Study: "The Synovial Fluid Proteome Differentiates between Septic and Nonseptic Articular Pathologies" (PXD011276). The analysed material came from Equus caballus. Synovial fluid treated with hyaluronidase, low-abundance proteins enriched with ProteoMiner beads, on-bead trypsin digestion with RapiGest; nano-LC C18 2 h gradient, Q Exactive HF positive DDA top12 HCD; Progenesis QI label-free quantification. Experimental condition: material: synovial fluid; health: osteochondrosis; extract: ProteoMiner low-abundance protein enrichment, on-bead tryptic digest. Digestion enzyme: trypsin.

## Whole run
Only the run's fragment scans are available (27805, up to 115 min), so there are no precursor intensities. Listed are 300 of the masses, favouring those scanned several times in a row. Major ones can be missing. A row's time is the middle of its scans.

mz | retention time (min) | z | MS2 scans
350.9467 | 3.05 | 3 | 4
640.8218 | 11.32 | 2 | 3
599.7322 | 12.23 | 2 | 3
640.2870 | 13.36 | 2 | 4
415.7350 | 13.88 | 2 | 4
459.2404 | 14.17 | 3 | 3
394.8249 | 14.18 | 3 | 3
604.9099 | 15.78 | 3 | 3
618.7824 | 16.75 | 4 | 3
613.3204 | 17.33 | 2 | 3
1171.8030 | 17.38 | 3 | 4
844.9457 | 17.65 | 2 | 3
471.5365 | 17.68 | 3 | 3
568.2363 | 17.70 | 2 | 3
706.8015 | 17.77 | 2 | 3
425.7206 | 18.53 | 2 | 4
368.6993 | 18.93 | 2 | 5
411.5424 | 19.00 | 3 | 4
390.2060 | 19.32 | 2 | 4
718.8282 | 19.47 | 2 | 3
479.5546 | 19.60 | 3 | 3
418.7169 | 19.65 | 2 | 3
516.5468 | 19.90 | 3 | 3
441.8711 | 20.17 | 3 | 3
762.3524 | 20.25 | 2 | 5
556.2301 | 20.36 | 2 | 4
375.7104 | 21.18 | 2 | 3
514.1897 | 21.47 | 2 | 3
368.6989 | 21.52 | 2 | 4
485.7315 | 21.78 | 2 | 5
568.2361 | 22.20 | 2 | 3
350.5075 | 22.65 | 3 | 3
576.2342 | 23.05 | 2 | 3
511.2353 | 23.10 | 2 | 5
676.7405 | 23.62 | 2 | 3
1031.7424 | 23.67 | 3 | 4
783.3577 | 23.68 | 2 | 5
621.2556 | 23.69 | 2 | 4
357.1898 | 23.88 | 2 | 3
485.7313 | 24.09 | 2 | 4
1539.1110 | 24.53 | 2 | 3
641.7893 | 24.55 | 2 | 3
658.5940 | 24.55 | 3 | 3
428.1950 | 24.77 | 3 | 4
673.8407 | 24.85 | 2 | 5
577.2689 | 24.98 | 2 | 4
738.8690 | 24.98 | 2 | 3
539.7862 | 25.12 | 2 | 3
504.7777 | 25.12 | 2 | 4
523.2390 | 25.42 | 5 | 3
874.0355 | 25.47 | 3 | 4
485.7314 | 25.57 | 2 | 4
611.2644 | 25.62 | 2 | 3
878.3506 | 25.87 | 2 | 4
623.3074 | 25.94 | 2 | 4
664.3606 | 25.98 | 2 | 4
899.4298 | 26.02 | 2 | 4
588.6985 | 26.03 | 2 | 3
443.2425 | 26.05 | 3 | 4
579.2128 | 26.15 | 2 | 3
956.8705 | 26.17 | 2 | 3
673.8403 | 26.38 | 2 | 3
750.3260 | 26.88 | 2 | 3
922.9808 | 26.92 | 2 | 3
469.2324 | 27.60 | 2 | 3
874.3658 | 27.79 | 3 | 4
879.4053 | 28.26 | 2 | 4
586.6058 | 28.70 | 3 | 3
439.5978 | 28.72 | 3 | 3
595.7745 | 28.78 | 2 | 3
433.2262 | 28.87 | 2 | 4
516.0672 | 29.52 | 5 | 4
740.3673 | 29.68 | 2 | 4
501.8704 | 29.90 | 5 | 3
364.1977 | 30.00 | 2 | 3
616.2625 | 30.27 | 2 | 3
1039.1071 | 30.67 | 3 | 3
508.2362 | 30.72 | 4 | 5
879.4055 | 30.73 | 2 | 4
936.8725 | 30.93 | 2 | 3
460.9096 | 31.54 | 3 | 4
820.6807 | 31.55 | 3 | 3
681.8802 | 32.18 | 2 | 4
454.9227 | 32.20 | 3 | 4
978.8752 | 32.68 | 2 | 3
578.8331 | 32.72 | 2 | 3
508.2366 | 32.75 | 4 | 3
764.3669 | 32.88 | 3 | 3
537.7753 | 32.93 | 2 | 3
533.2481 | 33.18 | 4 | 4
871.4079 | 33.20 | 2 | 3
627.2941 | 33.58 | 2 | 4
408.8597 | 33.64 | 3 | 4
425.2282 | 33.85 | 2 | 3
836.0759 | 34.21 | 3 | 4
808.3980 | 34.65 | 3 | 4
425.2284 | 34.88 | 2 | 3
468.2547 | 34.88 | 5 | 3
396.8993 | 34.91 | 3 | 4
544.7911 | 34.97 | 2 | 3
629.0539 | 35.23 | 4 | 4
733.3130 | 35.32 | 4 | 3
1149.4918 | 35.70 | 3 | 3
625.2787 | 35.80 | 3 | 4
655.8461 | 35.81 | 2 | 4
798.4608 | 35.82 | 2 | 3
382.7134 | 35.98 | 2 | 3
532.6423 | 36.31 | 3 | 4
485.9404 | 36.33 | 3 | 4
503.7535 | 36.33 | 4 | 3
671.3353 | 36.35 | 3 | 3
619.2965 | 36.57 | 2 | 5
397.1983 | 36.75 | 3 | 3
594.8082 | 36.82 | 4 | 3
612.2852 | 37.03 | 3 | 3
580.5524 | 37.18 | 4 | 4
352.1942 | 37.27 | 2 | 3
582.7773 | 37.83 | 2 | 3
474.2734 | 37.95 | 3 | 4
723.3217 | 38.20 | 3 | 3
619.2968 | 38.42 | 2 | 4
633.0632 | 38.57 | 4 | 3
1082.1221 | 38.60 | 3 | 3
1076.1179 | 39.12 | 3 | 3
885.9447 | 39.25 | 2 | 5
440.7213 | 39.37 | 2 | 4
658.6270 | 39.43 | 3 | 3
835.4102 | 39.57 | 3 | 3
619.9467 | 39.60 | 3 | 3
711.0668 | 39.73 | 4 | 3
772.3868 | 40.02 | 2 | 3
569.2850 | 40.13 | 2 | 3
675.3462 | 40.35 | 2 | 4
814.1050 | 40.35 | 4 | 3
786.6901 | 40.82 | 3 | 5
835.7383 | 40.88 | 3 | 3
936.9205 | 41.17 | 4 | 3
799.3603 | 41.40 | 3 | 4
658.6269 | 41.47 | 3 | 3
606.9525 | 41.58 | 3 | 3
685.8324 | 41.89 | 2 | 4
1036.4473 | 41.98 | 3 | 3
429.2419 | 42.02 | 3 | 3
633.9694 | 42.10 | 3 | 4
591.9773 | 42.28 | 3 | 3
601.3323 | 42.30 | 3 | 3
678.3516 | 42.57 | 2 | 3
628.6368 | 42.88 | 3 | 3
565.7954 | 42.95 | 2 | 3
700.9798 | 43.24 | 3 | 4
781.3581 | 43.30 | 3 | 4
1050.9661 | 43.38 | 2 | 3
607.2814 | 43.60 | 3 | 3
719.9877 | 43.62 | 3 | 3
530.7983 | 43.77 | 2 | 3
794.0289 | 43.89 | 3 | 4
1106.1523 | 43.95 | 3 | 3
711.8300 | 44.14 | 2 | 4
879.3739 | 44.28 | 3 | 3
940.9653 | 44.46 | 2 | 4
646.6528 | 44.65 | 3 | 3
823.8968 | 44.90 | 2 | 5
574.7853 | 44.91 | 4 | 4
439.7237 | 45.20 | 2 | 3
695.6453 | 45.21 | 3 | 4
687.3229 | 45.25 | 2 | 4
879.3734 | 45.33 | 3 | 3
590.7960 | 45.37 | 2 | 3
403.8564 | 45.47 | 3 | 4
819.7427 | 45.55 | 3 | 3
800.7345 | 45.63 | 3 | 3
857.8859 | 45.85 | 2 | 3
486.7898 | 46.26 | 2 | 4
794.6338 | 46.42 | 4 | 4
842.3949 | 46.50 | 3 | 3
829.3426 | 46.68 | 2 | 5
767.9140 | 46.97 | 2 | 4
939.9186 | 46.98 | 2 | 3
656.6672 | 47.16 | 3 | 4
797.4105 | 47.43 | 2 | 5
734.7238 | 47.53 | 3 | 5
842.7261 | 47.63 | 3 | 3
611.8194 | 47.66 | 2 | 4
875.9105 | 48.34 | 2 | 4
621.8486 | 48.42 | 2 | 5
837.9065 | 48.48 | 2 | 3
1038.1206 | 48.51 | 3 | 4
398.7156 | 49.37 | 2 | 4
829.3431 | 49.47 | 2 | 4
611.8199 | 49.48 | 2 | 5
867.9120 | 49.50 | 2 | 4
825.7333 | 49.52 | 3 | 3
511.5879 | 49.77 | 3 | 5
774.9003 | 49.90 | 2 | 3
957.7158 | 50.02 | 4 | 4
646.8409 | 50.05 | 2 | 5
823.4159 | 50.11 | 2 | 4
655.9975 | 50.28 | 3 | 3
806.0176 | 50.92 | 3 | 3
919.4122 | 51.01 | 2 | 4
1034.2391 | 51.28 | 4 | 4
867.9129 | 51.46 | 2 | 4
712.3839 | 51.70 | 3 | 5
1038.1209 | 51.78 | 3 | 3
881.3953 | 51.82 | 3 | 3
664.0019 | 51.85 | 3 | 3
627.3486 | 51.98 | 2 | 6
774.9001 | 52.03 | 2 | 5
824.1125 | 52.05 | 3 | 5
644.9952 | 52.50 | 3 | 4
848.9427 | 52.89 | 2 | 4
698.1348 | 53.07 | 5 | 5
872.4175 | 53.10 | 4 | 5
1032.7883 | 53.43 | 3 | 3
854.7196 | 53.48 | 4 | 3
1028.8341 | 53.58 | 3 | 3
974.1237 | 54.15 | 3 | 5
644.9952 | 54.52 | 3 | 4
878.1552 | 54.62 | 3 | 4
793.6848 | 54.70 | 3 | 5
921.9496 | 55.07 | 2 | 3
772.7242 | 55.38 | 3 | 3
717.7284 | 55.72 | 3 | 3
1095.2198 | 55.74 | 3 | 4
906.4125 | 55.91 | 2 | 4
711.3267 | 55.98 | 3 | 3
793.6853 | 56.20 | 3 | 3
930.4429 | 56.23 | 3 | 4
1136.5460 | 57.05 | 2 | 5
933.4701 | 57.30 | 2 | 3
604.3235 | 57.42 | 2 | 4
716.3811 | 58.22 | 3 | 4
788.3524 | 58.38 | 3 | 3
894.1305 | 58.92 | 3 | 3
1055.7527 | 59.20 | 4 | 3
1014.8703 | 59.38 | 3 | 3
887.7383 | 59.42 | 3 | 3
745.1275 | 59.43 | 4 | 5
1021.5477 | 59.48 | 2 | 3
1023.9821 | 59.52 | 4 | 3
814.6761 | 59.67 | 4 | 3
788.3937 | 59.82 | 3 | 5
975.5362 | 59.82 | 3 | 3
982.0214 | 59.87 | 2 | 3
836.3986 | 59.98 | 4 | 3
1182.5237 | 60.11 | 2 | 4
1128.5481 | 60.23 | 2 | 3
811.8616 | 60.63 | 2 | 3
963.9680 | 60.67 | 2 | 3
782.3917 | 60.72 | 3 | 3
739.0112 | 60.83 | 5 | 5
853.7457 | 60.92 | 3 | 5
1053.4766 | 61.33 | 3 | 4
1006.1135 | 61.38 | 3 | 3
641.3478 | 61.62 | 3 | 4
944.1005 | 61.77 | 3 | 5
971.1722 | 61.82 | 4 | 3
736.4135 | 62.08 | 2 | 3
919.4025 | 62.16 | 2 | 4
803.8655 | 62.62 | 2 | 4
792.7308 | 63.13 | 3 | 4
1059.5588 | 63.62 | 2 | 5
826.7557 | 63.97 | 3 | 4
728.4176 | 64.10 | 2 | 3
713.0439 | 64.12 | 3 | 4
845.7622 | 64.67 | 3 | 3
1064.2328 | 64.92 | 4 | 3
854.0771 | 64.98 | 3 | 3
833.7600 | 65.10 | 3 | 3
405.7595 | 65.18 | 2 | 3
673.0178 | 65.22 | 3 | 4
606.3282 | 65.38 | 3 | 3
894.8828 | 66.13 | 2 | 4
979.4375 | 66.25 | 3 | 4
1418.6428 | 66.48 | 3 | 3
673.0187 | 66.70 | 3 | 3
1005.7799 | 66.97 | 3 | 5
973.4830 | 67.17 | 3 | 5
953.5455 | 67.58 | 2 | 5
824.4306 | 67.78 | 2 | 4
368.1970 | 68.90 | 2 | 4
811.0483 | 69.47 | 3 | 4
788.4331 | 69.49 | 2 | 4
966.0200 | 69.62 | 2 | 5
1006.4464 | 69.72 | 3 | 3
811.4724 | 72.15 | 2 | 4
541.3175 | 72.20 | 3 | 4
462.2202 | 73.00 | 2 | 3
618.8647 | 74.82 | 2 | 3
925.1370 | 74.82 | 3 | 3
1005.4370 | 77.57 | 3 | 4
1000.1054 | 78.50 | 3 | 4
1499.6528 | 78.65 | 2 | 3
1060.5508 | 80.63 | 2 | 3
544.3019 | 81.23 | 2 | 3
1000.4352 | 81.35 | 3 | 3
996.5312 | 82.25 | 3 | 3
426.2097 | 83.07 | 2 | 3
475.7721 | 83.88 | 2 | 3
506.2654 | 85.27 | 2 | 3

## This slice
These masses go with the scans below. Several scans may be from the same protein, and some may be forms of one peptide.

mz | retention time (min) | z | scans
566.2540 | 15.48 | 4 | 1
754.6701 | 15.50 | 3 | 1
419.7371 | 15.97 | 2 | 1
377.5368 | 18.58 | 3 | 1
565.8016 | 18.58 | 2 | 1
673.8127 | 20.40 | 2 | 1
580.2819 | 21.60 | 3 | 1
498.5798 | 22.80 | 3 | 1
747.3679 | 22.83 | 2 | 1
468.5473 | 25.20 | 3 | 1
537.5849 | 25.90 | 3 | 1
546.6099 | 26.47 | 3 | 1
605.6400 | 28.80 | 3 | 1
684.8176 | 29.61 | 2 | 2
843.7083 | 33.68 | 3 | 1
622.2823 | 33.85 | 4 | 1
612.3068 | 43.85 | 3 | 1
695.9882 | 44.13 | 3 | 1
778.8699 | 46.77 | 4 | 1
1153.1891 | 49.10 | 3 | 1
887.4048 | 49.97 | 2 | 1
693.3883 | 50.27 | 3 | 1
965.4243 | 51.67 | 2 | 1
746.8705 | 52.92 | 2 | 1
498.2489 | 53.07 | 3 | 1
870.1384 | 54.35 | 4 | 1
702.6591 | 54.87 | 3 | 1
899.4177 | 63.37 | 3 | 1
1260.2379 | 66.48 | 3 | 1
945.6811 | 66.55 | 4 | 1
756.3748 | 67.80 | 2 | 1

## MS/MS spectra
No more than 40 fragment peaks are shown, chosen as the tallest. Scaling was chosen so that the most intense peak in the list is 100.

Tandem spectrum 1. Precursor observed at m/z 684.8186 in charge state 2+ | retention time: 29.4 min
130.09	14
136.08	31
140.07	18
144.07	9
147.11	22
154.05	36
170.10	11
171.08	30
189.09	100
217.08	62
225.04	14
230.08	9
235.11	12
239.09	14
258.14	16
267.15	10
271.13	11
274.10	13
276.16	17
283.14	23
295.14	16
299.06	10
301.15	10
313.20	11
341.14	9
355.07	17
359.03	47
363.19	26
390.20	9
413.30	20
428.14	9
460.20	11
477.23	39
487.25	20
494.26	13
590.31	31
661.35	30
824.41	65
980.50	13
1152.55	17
Interpreted peaks:
  147.11 y1+ +K
  276.16 y2+ +E
  363.19 y3+ +S
  477.23 y4+ +N
  590.31 y5+ +L
  661.35 y6+ +A
  824.41 y7+ +Y
  980.50 y9+ +GV
  1152.55 y11+ +GD
  217.08 b2+ +SE
  274.10 b3+ +G
  130.09 y1-NH3+
  258.14 y2-H2O+
  460.20 y4-NH3+
  428.14 b5-H2O+
  189.09 a2+
  230.08 internal GDG
  235.11 internal YA
  136.08 immonium Y
Plausible peptides:
* SEGDGVYALNSEK	0.99

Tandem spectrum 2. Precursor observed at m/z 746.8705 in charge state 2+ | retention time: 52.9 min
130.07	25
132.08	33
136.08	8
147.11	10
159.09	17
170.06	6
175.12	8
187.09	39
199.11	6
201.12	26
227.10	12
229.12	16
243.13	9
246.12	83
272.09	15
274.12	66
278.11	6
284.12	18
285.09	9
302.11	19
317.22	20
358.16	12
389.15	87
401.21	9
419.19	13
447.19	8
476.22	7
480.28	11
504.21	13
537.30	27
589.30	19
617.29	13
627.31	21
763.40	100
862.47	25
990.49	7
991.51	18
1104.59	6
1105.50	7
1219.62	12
Interpreted peaks:
  147.11 y1+ +K
  317.22 y3+ +GI
  480.28 y4+ +Y
  537.30 y5+ +G
  763.40 y7+ +PE
  862.47 y8+ +V
  991.51 y9+ +E
  1104.59 y10+ +I
  1219.62 y11+ +D
  274.12 b2+ +SW
  389.15 b3+ +D
  246.12 a2+
  199.11 internal PE-CO
  201.12 internal DI-CO
  227.10 internal PE
  229.12 internal DI
  243.13 internal IE
  278.11 internal GYG
  284.12 internal PEG
  302.11 internal WD
  358.16 internal DIE
  447.19 internal PEGY
  504.21 internal PEGYG
  617.29 internal PEGYGI
  136.08 immonium Y
  159.09 immonium W
Plausible peptides:
* SWDIEVPEGYGIK	0.99

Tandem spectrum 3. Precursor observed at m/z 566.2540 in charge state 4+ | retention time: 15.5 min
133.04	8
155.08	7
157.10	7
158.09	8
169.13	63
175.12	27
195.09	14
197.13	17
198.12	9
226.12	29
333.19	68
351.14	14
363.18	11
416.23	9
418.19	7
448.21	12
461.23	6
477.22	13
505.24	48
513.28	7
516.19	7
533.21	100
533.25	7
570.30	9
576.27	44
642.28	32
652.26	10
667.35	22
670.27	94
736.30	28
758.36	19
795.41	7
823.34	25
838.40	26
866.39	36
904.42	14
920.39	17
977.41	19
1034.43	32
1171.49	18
Interpreted peaks:
  175.12 y1+ +R
  333.19 y3+ +AS
  448.21 y4+ +D
  505.24 y5+ +G
  576.27 y6+ +A
  736.30 y7+ +C[+57.0215]
  823.34 y8+ +S
  920.39 y9+ +P
  977.41 y10+ +G
  1034.43 y11+ +G
  1171.49 y12+ +H
  418.19 b3+ +RTC[+57.0215]
  533.21 b4+ +D
  670.27 b5+ +H
  866.39 b7+ +PV
  158.09 y1-NH3+
  516.19 b4-NH3+
  652.26 b5-H2O+
  642.28 a5+
  838.40 a7+
  155.08 internal GP
  169.13 internal PV-CO
  195.09 internal HG
  197.13 internal PV
  198.12 internal PQ-CO
  226.12 internal PQ
  363.18 internal PQH
  477.22 internal PQHGG
  133.04 immonium C(cam)
Plausible peptides:
* RTC[+57.0215]DHPVPQHGGPSC[+57.0215]AGDASR	0.99

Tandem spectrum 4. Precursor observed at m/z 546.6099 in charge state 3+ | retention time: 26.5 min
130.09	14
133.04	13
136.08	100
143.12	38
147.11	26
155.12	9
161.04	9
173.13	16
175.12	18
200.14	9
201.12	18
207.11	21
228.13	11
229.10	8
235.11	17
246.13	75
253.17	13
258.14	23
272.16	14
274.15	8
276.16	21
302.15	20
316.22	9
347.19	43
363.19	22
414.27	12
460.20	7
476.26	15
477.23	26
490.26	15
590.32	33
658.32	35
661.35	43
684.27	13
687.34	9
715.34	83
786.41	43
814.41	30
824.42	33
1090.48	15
Compared with scan 1, the neutral mass is about 269.19 Da heavier. The peaks in common include scan 1's y1+, y2+, y3+, y4+, y5+, y6+ and y7+.
Interpreted peaks:
  147.11 y1+ +K
  276.16 y2+ +E
  363.19 y3+ +S
  477.23 y4+ +N
  590.32 y5+ +L
  661.35 y6+ +A
  824.42 y7+ +Y
  658.32 b6+
  715.34 b7+ +G
  814.41 b8+ +V
  130.09 y1-NH3+
  258.14 y2-H2O+
  460.20 y4-NH3+
  253.17 b2-NH3+
  687.34 a7+
  786.41 a8+
  200.14 internal LN-CO
  207.11 internal YA-CO
  228.13 internal LN
  235.11 internal YA
  136.08 immonium Y
Plausible peptides:
* LRSEGDGVYALNSEK	0.99

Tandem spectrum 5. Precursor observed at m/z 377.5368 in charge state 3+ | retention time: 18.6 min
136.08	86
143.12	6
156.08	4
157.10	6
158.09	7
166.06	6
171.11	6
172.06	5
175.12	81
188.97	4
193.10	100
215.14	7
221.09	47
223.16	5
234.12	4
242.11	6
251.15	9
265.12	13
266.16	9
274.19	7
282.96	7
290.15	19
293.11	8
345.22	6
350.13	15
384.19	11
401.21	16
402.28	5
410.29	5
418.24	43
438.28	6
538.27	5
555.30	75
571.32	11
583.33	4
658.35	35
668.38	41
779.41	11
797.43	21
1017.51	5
Interpreted peaks:
  175.12 y1+ +R
  290.15 y2+ +D
  418.24 y3+ +K
  555.30 y4+ +H
  668.38 y5+ +L
  797.43 y6+ +E
  1017.51 y8+ +GY
  171.11 b2+ +LG
  158.09 y1-NH3+
  401.21 y3-NH3+
  538.27 y4-NH3+
  779.41 y6-H2O+
  143.12 a2+
  193.10 internal GY-CO
  221.09 internal GY
  223.16 internal LH-CO
  251.15 internal LH
  265.12 internal YE-CO
  266.16 internal HK
  293.11 internal YE
  350.13 internal GYE
  136.08 immonium Y
Plausible peptides:
* LGYELHKDR	0.99

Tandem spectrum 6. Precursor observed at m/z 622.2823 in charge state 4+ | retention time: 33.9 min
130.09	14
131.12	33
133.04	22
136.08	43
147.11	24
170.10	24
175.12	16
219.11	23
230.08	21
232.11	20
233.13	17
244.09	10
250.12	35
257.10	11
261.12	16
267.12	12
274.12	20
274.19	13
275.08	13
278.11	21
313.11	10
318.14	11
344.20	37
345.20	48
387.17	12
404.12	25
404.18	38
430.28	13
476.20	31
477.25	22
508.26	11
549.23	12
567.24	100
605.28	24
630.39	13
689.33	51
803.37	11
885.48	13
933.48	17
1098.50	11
Interpreted peaks:
  147.11 y1+ +K
  477.25 y4+ +GC[+57.0215]L
  689.33 y6+ +PD
  803.37 y7+ +N
  1098.50 y10+ +SAH
  274.12 b2+ +LC[+57.0215]
  130.09 y1-NH3+
  133.04 immonium C(cam)
Plausible peptides:
* LC[+57.0215]NEC[+57.0215]VAGSFHLSAHNPDGC[+57.0215]LK	0.90

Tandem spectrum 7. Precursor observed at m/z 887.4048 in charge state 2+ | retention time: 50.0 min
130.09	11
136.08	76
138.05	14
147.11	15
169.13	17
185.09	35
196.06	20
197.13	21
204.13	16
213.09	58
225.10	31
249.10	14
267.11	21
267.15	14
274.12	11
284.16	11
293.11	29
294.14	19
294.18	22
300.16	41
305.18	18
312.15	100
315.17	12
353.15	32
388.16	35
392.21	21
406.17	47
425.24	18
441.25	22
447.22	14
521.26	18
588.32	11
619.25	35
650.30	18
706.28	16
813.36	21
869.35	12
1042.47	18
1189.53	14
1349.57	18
Interpreted peaks:
  147.11 y1+ +K
  204.13 y2+ +G
  305.18 y3+ +T
  392.21 y4+ +S
  521.26 y5+ +E
  650.30 y6+ +E
  813.36 y7+ +Y
  1042.47 y9+ +TQ
  1189.53 y10+ +F
  1349.57 y11+ +C[+57.0215]
  213.09 b2+ +DP
  312.15 b3+ +V
  425.24 b4+ +L
  130.09 y1-NH3+
  294.14 b3-H2O+
  185.09 a2+
  284.16 a3+
  169.13 internal PV-CO
  197.13 internal PV
  274.12 internal LC[+57.0215]
  293.11 internal YE
  136.08 immonium Y
Plausible peptides:
* DPVLC[+57.0215]FTQYEESTGK	0.99

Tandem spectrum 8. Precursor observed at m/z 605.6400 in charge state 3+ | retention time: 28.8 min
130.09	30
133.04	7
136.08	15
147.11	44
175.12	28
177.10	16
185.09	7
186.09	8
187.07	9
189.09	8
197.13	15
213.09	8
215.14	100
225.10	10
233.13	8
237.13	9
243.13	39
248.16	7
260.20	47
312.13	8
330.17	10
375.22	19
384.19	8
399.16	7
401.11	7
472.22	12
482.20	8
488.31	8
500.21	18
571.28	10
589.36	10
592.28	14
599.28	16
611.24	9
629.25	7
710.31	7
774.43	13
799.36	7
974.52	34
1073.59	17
Interpreted peaks:
  147.11 y1+ +K
  260.20 y2+ +L
  375.22 y3+ +D
  488.31 y4+ +L
  589.36 y5+ +T
  774.43 y7+ +GQ
  974.52 y9+ +AE
  1073.59 y10+ +V
  243.13 b2+ +IE
  130.09 y1-NH3+
  215.14 a2+
  186.09 internal GQ
  187.07 internal EG
  189.09 internal TS
  225.10 internal SH
  237.13 internal HV
  312.13 internal SSH
  330.17 internal TLD
  399.16 internal SSSH
Plausible peptides:
* IETSSSHVAEGQTLDLK	0.99

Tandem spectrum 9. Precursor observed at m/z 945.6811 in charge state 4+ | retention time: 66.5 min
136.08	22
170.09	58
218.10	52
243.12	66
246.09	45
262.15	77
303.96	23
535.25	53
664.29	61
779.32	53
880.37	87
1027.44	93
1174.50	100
Interpreted peaks:
  262.15 y2+ +SR
  535.25 y5+ +SGE
  664.29 y6+ +E
  779.32 y7+ +D
  880.37 y8+ +T
  1027.44 y9+ +F
  1174.50 y10+ +F
  246.09 b2+ +NM
  218.10 a2+
Plausible peptides:
* NMGEFC[+57.0215]GTQRPTDLDISGNAVDLLFFTDESGESR via the M+1 peak	0.60

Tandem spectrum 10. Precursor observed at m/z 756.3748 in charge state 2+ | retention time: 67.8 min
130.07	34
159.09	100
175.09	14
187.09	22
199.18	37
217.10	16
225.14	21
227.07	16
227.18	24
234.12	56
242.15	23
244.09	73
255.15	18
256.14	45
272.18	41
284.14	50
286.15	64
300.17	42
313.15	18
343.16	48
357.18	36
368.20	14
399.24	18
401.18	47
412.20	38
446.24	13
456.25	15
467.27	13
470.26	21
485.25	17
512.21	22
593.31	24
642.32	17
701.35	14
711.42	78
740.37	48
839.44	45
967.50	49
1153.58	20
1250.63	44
Interpreted peaks:
  272.18 y2+ +PR
  446.24 y4+ +SS
  593.31 y5+ +F
  740.37 y6+ +F
  839.44 y7+ +V
  967.50 y8+ +Q
  1153.58 y9+ +W
  1250.63 y10+ +P
  255.15 y2-NH3+
  234.12 a2+
  412.20 internal PWQ
  159.09 immonium W
Plausible peptides:
* NFPWQVFFSSPR	0.99

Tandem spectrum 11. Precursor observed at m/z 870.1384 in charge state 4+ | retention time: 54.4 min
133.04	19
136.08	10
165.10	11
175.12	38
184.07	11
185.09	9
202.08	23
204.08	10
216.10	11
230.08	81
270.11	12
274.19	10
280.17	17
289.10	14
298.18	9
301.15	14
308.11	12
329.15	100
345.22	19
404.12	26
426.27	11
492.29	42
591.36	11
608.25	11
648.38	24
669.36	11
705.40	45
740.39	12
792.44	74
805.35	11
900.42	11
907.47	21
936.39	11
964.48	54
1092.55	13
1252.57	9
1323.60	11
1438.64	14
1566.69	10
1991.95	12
Interpreted peaks:
  175.12 y1+ +R
  274.19 y2+ +V
  345.22 y3+ +A
  492.29 y4+ +F
  591.36 y5+ +V
  648.38 y6+ +G
  705.40 y7+ +G
  792.44 y8+ +S
  907.47 y9+ +D
  964.48 y10+ +G
  1092.55 y11+ +Q
  1252.57 y12+ +C[+57.0215]
  1323.60 y13+ +A
  1438.64 y14+ +D
  1566.69 y15+ +Q
  1991.95 y19+
  230.08 b2+ +ND
  329.15 b3+ +V
  805.35 b7+
  936.39 b8+ +M
  202.08 a2+
  301.15 a3+
  185.09 internal PS
  216.10 internal SQ
  270.11 internal GDP
  280.17 internal PSL-H2O
  289.10 internal C[+57.0215]Q
  298.18 internal PSL
  308.11 internal FC[+57.0215]
  404.12 internal C[+57.0215]AGD
  426.27 internal PSLK
  669.36 internal PSLKQD
  133.04 immonium C(cam)
Plausible peptides:
* NDVFSQNMFC[+57.0215]AGDPSLKQDAC[+57.0215]QGDSGGVFAVR	0.99

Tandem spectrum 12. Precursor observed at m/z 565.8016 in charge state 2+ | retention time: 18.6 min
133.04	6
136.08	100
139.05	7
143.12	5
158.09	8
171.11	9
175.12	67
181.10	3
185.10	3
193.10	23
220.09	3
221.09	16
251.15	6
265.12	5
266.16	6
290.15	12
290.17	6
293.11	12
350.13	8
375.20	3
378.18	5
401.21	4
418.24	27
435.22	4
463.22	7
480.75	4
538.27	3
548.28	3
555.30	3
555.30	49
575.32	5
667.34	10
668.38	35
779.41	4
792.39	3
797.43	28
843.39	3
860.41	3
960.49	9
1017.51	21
Same neutral mass as scan 5, at another charge and at about the same time. The peaks in common include scan 5's b2+, y1+, y2+, y3+, y4+, y5+, y6+ and y8+.
Interpreted peaks:
  175.12 y1+ +R
  290.15 y2+ +D
  418.24 y3+ +K
  555.30 y4+ +H
  668.38 y5+ +L
  797.43 y6+ +E
  960.49 y7+ +Y
  480.75 y7++
  1017.51 y8+ +G
  171.11 b2+ +LG
  463.22 b4+ +YE
  158.09 y1-NH3+
  401.21 y3-NH3+
  538.27 y4-NH3+
  779.41 y6-H2O+
  143.12 a2+
  435.22 a4+
  193.10 internal GY-CO
  221.09 internal GY
  251.15 internal LH
  265.12 internal YE-CO
  266.16 internal HK
  293.11 internal YE
  350.13 internal GYE
  136.08 immonium Y
Plausible peptides:
* LGYELHKDR	0.99

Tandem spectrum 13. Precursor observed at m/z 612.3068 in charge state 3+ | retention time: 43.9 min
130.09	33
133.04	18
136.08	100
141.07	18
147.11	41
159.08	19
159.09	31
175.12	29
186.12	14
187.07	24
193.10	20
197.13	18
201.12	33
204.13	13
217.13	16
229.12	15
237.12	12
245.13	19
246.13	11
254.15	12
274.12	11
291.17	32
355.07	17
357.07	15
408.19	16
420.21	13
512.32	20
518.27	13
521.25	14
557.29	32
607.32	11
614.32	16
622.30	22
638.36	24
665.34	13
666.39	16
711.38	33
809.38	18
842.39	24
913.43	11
Interpreted peaks:
  147.11 y1+ +K
  204.13 y2+ +G
  291.17 y3+ +S
  420.21 y4+ +E
  521.25 y5+ +T
  622.30 y6+ +T
  842.39 y8+ +GY
  913.43 y9+ +A
  130.09 y1-NH3+
  186.12 y2-H2O+
  408.19 internal PFY
  133.04 immonium C(cam)
  136.08 immonium Y
Plausible peptides:
* KLPFYC[+57.0215]LAGYTTESGK	0.99

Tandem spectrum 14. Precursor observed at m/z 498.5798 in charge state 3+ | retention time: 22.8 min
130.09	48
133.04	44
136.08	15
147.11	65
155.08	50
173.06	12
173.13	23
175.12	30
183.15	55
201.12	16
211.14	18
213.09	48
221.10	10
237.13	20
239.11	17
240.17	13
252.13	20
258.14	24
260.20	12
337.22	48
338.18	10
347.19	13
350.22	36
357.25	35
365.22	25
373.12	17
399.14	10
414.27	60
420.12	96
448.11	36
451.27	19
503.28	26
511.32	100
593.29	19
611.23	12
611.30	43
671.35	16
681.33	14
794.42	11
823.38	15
Interpreted peaks:
  147.11 y1+ +K
  260.20 y2+ +I
  357.25 y3+ +P
  414.27 y4+ +G
  511.32 y5+ +P
  671.35 y6+ +C[+57.0215]
  350.22 b3+ +IVH
  451.27 b4+ +T
  611.30 b5+ +C[+57.0215]
  823.38 b7+ +PD
  130.09 y1-NH3+
  593.29 b5-H2O+
  252.13 internal PGP
  338.18 internal VHT
  365.22 internal PGPI
  373.12 internal C[+57.0215]PD
  399.14 internal HTC[+57.0215]
  133.04 immonium C(cam)
Plausible peptides:
* IVHTC[+57.0215]PDC[+57.0215]PGPIK	0.99

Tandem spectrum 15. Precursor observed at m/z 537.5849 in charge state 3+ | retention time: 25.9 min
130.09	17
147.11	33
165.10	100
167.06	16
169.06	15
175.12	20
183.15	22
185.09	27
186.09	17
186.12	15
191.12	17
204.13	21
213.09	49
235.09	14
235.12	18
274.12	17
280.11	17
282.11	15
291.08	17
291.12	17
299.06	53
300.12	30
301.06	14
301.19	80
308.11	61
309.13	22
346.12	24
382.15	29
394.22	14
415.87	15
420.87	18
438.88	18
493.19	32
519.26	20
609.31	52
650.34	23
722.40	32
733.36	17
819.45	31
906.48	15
Interpreted peaks:
  147.11 y1+ +K
  204.13 y2+ +G
  301.19 y3+ +P
  609.31 y6+ +GNH
  722.40 y7+ +L
  819.45 y8+ +P
  906.48 y9+ +S
  308.11 b2+ +FC[+57.0215]
  493.19 b4+ +GQ
  130.09 y1-NH3+
  186.12 y2-H2O+
  280.11 a2+
  282.11 internal PDS-H2O
  300.12 internal PDS
  309.13 internal GNH
  346.12 internal C[+57.0215]GQ
Plausible peptides:
* FC[+57.0215]GQPDSPLGNHPGK	0.99

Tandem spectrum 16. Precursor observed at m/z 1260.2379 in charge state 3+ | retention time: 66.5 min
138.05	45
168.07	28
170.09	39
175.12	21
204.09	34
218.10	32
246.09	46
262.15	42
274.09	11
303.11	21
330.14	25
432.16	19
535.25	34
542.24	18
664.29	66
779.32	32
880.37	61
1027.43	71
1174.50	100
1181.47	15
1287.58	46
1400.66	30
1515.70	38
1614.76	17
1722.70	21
Interpreted peaks:
  175.12 y1+ +R
  262.15 y2+ +S
  535.25 y5+ +SGE
  664.29 y6+ +E
  779.32 y7+ +D
  880.37 y8+ +T
  1027.43 y9+ +F
  1174.50 y10+ +F
  1287.58 y11+ +L
  1400.66 y12+ +L
  1515.70 y13+ +D
  1614.76 y14+ +V
  246.09 b2+ +NM
  303.11 b3+ +G
  432.16 b4+ +E
  1181.47 b10+
  218.10 a2+
  330.14 internal SGNA
  542.24 internal PTDLD
Plausible peptides:
* NMGEFC[+57.0215]GTQRPTDLDISGNAVDLLFFTDESGESR	0.99

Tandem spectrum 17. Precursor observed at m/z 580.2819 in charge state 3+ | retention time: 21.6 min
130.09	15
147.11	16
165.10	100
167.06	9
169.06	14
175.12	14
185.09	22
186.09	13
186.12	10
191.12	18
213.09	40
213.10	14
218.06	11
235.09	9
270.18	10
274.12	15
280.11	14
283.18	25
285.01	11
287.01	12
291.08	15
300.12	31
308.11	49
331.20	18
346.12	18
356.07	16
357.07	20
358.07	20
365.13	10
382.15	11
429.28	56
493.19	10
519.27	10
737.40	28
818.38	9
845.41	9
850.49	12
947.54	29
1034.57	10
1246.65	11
Compared with scan 15, the neutral mass is about 128.09 Da heavier. The peaks in common include scan 15's b2+, b4+ and y1+. Moved by the same mass: that scan's y3+ to 429.28 (y4+ here), y6+ to 737.40 (y7+ here), y7+ to 850.49 (y8+ here), y8+ to 947.54 (y9+ here), y9+ to 1034.57 (y10+ here).
Interpreted peaks:
  147.11 y1+ +K
  429.28 y4+ +PGK
  737.40 y7+ +GNH
  850.49 y8+ +L
  947.54 y9+ +P
  1034.57 y10+ +S
  1246.65 y12+ +PD
  308.11 b2+ +FC[+57.0215]
  365.13 b3+ +G
  493.19 b4+ +Q
  130.09 y1-NH3+
  280.11 a2+
  283.18 internal PGK
  300.12 internal PDS
  346.12 internal C[+57.0215]GQ
  519.27 internal PLGNH
Plausible peptides:
* FC[+57.0215]GQPDSPLGNHPGKK	0.99

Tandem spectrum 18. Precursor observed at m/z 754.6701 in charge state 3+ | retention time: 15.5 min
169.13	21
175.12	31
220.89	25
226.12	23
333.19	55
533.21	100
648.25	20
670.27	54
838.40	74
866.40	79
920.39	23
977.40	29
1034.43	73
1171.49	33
The same neutral mass as scan 3, at another charge and at about the same time. Shared peaks include scan 3's b5+, b7+, y1+, y3+, y9+, y10+, y11+ and y12+.
Interpreted peaks:
  175.12 y1+ +R
  333.19 y3+ +AS
  920.39 y9+
  977.40 y10+ +G
  1034.43 y11+ +G
  1171.49 y12+ +H
  533.21 b4+
  670.27 b5+ +H
  866.40 b7+ +PV
  838.40 a7+
  226.12 internal PQ
Plausible peptides:
* RTC[+57.0215]DHPVPQHGGPSC[+57.0215]AGDASR	0.90

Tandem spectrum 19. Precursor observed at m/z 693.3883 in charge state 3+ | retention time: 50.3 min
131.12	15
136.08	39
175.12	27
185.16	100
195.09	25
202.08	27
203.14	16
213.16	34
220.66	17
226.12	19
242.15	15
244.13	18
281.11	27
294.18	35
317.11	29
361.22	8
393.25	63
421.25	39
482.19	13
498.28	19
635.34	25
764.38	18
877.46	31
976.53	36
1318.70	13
Interpreted peaks:
  175.12 y1+ +R
  361.22 y3+ +VS
  498.28 y4+ +H
  635.34 y5+ +H
  764.38 y6+ +E
  877.46 y7+ +L
  976.53 y8+ +V
  421.25 b4+
  294.18 a3+
  393.25 a4+
Plausible peptides:
* [-17.0265]-QPLVVLQGNGIVLEHHVSR	0.90

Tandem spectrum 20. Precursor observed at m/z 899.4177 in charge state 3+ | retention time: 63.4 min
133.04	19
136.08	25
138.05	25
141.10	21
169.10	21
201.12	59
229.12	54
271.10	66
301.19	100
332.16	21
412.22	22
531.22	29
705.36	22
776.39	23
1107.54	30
Interpreted peaks:
  301.19 y3+ +PGK
  705.36 y6+ +FQE
  776.39 y7+ +A
  1107.54 y10+ +PAY
  229.12 b2+ +DL
  412.22 y4-H2O+
  201.12 a2+
  141.10 internal PA-CO
  169.10 internal PA
  332.16 internal PAY
  133.04 immonium C(cam)
  136.08 immonium Y
Plausible peptides:
* DLLGGGVSVEDC[+57.0215]C[+57.0215]LNPAYAFQEPGK	0.60

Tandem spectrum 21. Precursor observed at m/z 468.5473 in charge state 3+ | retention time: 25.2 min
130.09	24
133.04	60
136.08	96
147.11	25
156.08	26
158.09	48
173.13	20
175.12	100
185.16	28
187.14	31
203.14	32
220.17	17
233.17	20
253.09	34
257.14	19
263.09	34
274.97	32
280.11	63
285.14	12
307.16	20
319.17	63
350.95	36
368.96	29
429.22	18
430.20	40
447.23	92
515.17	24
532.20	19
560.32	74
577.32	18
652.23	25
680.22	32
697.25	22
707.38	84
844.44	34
Interpreted peaks:
  175.12 y1+ +R
  319.17 y3+ +GS
  447.23 y4+ +Q
  560.32 y5+ +L
  707.38 y6+ +F
  844.44 y7+ +H
  697.25 b5+
  158.09 y1-NH3+
  429.22 y4-H2O+
  430.20 y4-NH3+
  133.04 a1+
  280.11 a2+
  253.09 internal DH
  257.14 internal HF-CO
  285.14 internal HF
Plausible peptides:
* C[+57.0215]FDHHFLQGSR	0.99

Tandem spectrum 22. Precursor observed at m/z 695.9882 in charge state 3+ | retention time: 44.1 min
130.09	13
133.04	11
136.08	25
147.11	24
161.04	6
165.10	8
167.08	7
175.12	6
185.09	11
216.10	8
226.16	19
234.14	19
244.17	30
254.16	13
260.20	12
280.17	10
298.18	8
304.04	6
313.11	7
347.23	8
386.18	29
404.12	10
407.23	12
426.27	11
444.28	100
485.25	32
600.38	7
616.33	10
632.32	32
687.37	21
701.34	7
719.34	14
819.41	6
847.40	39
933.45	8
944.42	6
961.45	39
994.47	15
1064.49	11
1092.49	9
Interpreted peaks:
  147.11 y1+ +K
  260.20 y2+ +L
  347.23 y3+ +S
  444.28 y4+ +P
  616.33 y6+ +GD
  687.37 y7+ +A
  994.47 y9+ +FC[+57.0215]
  386.18 b3+ +RND
  485.25 b4+ +V
  632.32 b5+ +F
  719.34 b6+ +S
  847.40 b7+ +Q
  961.45 b8+ +N
  1092.49 b9+ +M
  130.09 y1-NH3+
  426.27 y4-H2O+
  944.42 b8-NH3+
  819.41 a7+
  933.45 a8+
  1064.49 a9+
  167.08 internal PS-H2O
  185.09 internal PS
  216.10 internal SQ
  280.17 internal PSL-H2O
  298.18 internal PSL
  404.12 internal C[+57.0215]AGD
  133.04 immonium C(cam)
Plausible peptides:
* RNDVFSQNMFC[+57.0215]AGDPSLK	0.99

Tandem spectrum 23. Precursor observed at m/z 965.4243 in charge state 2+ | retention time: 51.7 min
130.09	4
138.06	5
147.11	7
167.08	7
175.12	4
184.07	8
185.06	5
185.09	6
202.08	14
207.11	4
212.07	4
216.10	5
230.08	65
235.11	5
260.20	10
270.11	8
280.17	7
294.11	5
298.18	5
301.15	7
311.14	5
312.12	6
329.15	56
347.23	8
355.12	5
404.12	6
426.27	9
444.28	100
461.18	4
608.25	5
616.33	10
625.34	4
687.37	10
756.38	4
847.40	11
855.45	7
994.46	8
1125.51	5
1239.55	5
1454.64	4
Against scan 22, this peptide measures about 156.11 Da lighter. Recurring here: that scan's y1+, y2+, y3+, y4+, y6+, y7+ and y9+. Shifted by that mass: scan 22's b4+ to 329.15 (b3+ here).
Interpreted peaks:
  147.11 y1+ +K
  260.20 y2+ +L
  347.23 y3+ +S
  444.28 y4+ +P
  616.33 y6+ +GD
  687.37 y7+ +A
  847.40 y8+ +C[+57.0215]
  994.46 y9+ +F
  1125.51 y10+ +M
  1239.55 y11+ +N
  1454.64 y13+ +SQ
  230.08 b2+ +ND
  329.15 b3+ +V
  130.09 y1-NH3+
  426.27 y4-H2O+
  212.07 b2-H2O+
  311.14 b3-H2O+
  312.12 b3-NH3+
  202.08 a2+
  301.15 a3+
  167.08 internal PS-H2O
  185.09 internal PS
  207.11 internal FS-CO
  216.10 internal SQ
  235.11 internal FS
  270.11 internal GDP
  280.17 internal PSL-H2O
  298.18 internal PSL
  404.12 internal C[+57.0215]AGD
  461.18 internal SQNM
Plausible peptides:
* NDVFSQNMFC[+57.0215]AGDPSLK	0.99

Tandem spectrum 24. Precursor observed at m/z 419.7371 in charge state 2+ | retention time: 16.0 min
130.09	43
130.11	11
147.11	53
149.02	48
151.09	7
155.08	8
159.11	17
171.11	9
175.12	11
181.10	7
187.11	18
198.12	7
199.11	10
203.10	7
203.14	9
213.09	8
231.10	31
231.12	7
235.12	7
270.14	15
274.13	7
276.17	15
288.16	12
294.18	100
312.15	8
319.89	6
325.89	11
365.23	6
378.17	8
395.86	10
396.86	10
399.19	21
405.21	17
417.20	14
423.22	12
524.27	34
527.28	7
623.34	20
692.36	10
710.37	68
Interpreted peaks:
  147.11 y1+ +K
  294.18 y2+ +F
  423.22 y3+ +E
  524.27 y4+ +T
  623.34 y5+ +V
  710.37 y6+ +S
  692.36 b6+
  130.09 y1-NH3+
  276.17 y2-H2O+
  405.21 y3-H2O+
  198.12 b2-H2O+
  199.11 b2-NH3+
  527.28 b5-H2O+
  159.11 internal SV-CO
  187.11 internal SV
  203.10 internal TE-CO
  213.09 internal TE-H2O
  231.10 internal TE
  270.14 internal SVT-H2O
  288.16 internal SVT
  378.17 internal TEF
  417.20 internal SVTE
Plausible peptides:
* KSVTEFK	0.99

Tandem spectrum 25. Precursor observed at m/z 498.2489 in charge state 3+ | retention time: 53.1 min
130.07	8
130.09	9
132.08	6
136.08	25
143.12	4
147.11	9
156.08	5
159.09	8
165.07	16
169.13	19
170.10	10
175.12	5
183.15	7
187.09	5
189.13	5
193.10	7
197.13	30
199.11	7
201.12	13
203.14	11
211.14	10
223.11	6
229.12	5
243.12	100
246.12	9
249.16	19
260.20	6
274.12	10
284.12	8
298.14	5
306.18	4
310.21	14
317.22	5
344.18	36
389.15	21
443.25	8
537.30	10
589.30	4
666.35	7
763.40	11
The same neutral mass as scan 2, at another charge and at about the same time. Shared peaks include scan 2's b2+, b3+, y1+, y3+, y5+ and y7+.
Interpreted peaks:
  147.11 y1+ +K
  260.20 y2+ +I
  317.22 y3+ +G
  537.30 y5+ +GY
  666.35 y6+ +E
  763.40 y7+ +P
  274.12 b2+ +SW
  389.15 b3+ +D
  130.09 y1-NH3+
  246.12 a2+
  284.12 internal PEG
  136.08 immonium Y
  159.09 immonium W
Plausible peptides:
* SWDIEVPEGYGIK	0.99

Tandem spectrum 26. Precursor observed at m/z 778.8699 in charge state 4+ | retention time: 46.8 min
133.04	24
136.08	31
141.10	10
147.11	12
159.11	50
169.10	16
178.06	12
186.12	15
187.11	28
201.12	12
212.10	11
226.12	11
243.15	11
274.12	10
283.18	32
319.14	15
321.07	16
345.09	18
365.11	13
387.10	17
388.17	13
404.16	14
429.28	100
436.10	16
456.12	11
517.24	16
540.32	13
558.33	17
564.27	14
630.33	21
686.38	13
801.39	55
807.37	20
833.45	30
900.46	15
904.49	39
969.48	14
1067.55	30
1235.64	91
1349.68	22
Interpreted peaks:
  147.11 y1+ +K
  429.28 y4+ +PGK
  558.33 y5+ +E
  686.38 y6+ +Q
  833.45 y7+ +F
  904.49 y8+ +A
  1067.55 y9+ +Y
  1235.64 y11+ +PA
  1349.68 y12+ +N
  404.16 b3+ +C[+57.0215]KD
  517.24 b4+ +L
  630.33 b5+ +L
  801.39 b8+ +GGG
  900.46 b9+ +V
  540.32 y5-H2O+
  969.48 b10-H2O+
  133.04 a1+
  141.10 internal PA-CO
  159.11 internal VS-CO
  169.10 internal PA
  186.12 internal GK
  187.11 internal VS
  212.10 internal NP
  274.12 internal C[+57.0215]L
  283.18 internal PGK
  321.07 internal C[+57.0215]C[+57.0215]
  388.17 internal C[+57.0215]LN
  436.10 internal DC[+57.0215]C[+57.0215]
  136.08 immonium Y
Plausible peptides:
* C[+57.0215]KDLLGGGVSVEDC[+57.0215]C[+57.0215]LNPAYAFQEPGKK	0.99

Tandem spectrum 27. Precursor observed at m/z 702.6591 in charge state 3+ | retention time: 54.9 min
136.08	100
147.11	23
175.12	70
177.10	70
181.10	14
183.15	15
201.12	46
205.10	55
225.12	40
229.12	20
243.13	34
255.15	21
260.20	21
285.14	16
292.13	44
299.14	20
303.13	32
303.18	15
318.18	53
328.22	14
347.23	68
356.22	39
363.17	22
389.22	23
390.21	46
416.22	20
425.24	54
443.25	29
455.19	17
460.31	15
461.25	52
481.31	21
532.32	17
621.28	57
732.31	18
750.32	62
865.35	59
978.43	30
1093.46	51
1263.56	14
Interpreted peaks:
  175.12 y1+ +R
  303.18 y2+ +Q
  390.21 y3+ +S
  461.25 y4+ +A
  621.28 y5+ +C[+57.0215]
  750.32 y6+ +E
  865.35 y7+ +D
  978.43 y8+ +L
  1093.46 y9+ +D
  1263.56 y11+ +AV
  205.10 b2+ +GF
  318.18 b3+ +L
  389.22 b4+ +A
  732.31 y6-H2O+
  177.10 a2+
  201.12 internal DL-CO
  229.12 internal DL
  292.13 internal YQ
  363.17 internal YQA
  455.19 internal YYQ
  136.08 immonium Y
Plausible peptides:
* GFLAYYQAVDLDEC[+57.0215]ASQR	0.99

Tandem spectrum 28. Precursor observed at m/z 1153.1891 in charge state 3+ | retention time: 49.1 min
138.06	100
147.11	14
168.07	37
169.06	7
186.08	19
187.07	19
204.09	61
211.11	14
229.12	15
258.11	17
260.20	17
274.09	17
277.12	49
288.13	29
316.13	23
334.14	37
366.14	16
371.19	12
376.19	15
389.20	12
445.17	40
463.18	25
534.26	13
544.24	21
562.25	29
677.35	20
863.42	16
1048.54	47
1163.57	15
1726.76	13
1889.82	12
Interpreted peaks:
  147.11 y1+ +K
  260.20 y2+ +L
  677.35 y6+
  863.42 y7+ +W
  1048.54 y9+ +GK
  1163.57 y10+ +N[+0.9840]
  1726.76 y15+
  1889.82 y16+ +Y
  187.07 b2+ +EG
  334.14 b3+ +F
  463.18 b4+ +E
  562.25 b5+ +V
  169.06 b2-H2O+
  316.13 b3-H2O+
  445.17 b4-H2O+
  544.24 b5-H2O+
  534.26 a5+
  211.11 internal EV-H2O
  229.12 internal EV
  277.12 internal FE
  376.19 internal FEV
Plausible peptides:
* EGFEVVQGSVSSTNFYSTC[+57.0215]QSN[+0.9840]GKWSNSELK	0.90

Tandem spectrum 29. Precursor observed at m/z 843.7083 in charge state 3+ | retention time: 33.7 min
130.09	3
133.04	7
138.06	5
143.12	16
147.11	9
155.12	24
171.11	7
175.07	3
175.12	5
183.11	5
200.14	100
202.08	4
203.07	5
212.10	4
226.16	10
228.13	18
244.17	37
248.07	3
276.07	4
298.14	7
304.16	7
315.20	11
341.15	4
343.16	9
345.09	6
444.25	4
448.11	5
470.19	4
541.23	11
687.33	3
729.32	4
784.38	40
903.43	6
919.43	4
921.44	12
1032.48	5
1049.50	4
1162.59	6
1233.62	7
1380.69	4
Interpreted peaks:
  147.11 y1+ +K
  244.17 y2+ +P
  315.20 y3+ +A
  444.25 y4+ +E
  687.33 y6+ +NE
  784.38 y7+ +P
  921.44 y8+ +H
  1049.50 y9+ +Q
  1162.59 y10+ +I
  1233.62 y11+ +A
  1380.69 y12+ +F
  228.13 b2+ +[+57.0215]-GI
  343.16 b3+ +D
  130.09 y1-NH3+
  226.16 y2-H2O+
  903.43 y8-H2O+
  1032.48 y9-NH3+
  200.14 a2+
  175.07 internal DS-CO
  202.08 internal SGG
  203.07 internal DS
  212.10 internal PN
  248.07 internal SC[+57.0215]
  276.07 internal C[+57.0215]D
  298.14 internal EAP
  341.15 internal PNE
  448.11 internal C[+57.0215]DGD
  470.19 internal PNEE
  541.23 internal PNEEA
  133.04 immonium C(cam)
Plausible peptides:
* [+57.0215]-GIDSC[+57.0215]DGDSGGAFAIQHPNEEAPK	0.40

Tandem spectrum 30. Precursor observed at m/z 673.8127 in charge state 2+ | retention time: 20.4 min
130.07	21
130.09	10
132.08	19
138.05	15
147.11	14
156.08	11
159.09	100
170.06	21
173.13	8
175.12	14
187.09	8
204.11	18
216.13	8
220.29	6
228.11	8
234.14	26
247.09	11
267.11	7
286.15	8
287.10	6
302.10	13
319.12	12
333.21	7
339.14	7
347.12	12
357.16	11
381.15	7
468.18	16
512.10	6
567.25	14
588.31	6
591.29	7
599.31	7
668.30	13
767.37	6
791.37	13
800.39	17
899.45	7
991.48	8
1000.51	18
Interpreted peaks:
  147.11 y1+ +K
  234.14 y2+ +S
  333.21 y3+ +V
  599.31 y5+ +HE
  800.39 y7+ +SN
  899.45 y8+ +V
  1000.51 y9+ +T
  347.12 b2+ +WC[+57.0215]
  130.09 y1-NH3+
  216.13 y2-H2O+
  319.12 a2+
  267.11 internal HE
  339.14 internal SNH
  381.15 internal NHE
  468.18 internal SNHE
  159.09 immonium W
Plausible peptides:
* WC[+57.0215]TVSNHEVSK	0.99

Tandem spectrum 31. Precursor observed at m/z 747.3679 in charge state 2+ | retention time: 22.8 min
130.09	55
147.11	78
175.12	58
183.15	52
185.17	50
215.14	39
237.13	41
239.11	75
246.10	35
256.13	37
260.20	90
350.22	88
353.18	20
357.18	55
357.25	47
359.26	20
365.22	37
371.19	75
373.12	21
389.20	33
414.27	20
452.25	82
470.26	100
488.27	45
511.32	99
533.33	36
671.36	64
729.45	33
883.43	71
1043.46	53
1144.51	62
The same neutral mass as scan 14, in a different charge state and at about the same time. Shared peaks include that scan's b3+, y1+, y2+, y3+, y4+, y5+ and y6+.
Interpreted peaks:
  147.11 y1+ +K
  260.20 y2+ +I
  357.25 y3+ +P
  414.27 y4+ +G
  511.32 y5+ +P
  671.36 y6+ +C[+57.0215]
  883.43 y8+ +PD
  1043.46 y9+ +C[+57.0215]
  1144.51 y10+ +T
  350.22 b3+ +IVH
  130.09 y1-NH3+
  185.17 a2+
  237.13 internal VH
  239.11 internal HT
  365.22 internal PGPI
  373.12 internal C[+57.0215]PD
Plausible peptides:
* IVHTC[+57.0215]PDC[+57.0215]PGPIK	0.99

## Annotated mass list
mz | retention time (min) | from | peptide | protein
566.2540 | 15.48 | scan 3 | RTC[+57.0215]DHPVPQHGGPSC[+57.0215]AGDASR | CFP
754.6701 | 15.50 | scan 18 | RTC[+57.0215]DHPVPQHGGPSC[+57.0215]AGDASR | CFP
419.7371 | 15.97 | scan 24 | KSVTEFK | TF
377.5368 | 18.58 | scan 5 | LGYELHKDR | C1R
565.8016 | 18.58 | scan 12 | LGYELHKDR | C1R
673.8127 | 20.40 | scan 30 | WC[+57.0215]TVSNHEVSK | TF
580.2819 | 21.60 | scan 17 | FC[+57.0215]GQPDSPLGNHPGKK | C1R
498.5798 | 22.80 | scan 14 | IVHTC[+57.0215]PDC[+57.0215]PGPIK | FETUB
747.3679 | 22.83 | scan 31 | IVHTC[+57.0215]PDC[+57.0215]PGPIK | FETUB
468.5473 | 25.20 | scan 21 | C[+57.0215]FDHHFLQGSR | F13B
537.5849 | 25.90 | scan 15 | FC[+57.0215]GQPDSPLGNHPGK | C1R
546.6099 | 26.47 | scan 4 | LRSEGDGVYALNSEK | Haptoglobin (F6XWM5)
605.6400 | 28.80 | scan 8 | IETSSSHVAEGQTLDLK | HSPG2
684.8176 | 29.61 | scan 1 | SEGDGVYALNSEK | Haptoglobin (F6XWM5)
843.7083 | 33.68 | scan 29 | [+57.0215]-GIDSC[+57.0215]DGDSGGAFAIQHPNEEAPK (only a guess) | C1S, if the peptide is right
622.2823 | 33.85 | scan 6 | LC[+57.0215]NEC[+57.0215]VAGSFHLSAHNPDGC[+57.0215]LK | HSPG2
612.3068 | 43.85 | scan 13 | KLPFYC[+57.0215]LAGYTTESGK | F13B
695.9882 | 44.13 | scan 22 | RNDVFSQNMFC[+57.0215]AGDPSLK | C1R
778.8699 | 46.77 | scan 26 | C[+57.0215]KDLLGGGVSVEDC[+57.0215]C[+57.0215]LNPAYAFQEPGKK | CFP
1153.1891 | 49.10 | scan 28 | EGFEVVQGSVSSTNFYSTC[+57.0215]QSN[+0.9840]GKWSNSELK | C1S
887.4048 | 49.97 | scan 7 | DPVLC[+57.0215]FTQYEESTGK | CFP
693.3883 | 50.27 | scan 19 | [-17.0265]-QPLVVLQGNGIVLEHHVSR | HSPG2
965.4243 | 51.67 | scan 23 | NDVFSQNMFC[+57.0215]AGDPSLK | C1R
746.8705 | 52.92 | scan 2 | SWDIEVPEGYGIK | C1S
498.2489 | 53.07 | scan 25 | SWDIEVPEGYGIK | C1S
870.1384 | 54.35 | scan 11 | NDVFSQNMFC[+57.0215]AGDPSLKQDAC[+57.0215]QGDSGGVFAVR | C1R
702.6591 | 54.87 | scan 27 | GFLAYYQAVDLDEC[+57.0215]ASQR | C1R
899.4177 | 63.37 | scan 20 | DLLGGGVSVEDC[+57.0215]C[+57.0215]LNPAYAFQEPGK (uncertain) | CFP, if the peptide is right
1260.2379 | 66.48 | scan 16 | NMGEFC[+57.0215]GTQRPTDLDISGNAVDLLFFTDESGESR | C1R
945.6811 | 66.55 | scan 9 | NMGEFC[+57.0215]GTQRPTDLDISGNAVDLLFFTDESGESR via the M+1 peak (uncertain) | C1R, if the peptide is right
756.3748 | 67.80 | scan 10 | NFPWQVFFSSPR | C1S

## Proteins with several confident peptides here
- Scans 1 and 4: 2 peptides of Haptoglobin (LOC100067869, F6XWM5). These scans cover residues 77-91 of its 366 residues.
- Scans 2, 10, 25 and 28: 3 peptides of Complement C1s subcomponent (C1S, A0A9L0SXE9). These scans cover residues 60-72, 344-374 and 469-480 of its 710 residues. Scan 29 may belong here too.
- Scans 3, 7, 18 and 26: 3 peptides of Complement factor properdin (CFP, F6SP74). These scans cover residues 27-69 and 281-301 of its 468 residues. Scan 20 may belong here too.
- Scans 5, 11, 12, 15, 16, 17, 22, 23 and 27: 8 peptides of Complement C1r subcomponent (C1R, F6Z5L1). These scans cover residues 89-104, 134-151, 179-187, 264-297 and 630-662 of its 706 residues. Scan 9 may belong here too.
- Scans 6, 8 and 19: 3 peptides of Basement membrane-specific heparan sulfate proteoglycan core protein (HSPG2, F7DMY7). These scans cover residues 924-945, 1049-1067 and 2866-2882 of its 4425 residues.
- Scans 13 and 21: 2 peptides of Coagulation factor XIII B chain (F13B, A0A9L0S2P1). These scans cover residues 108-123 and 608-618 of its 727 residues.
- Scans 24 and 30: 2 peptides of Serotransferrin (TF, P27425). These scans cover residues 25-35 and 596-602 of its 706 residues.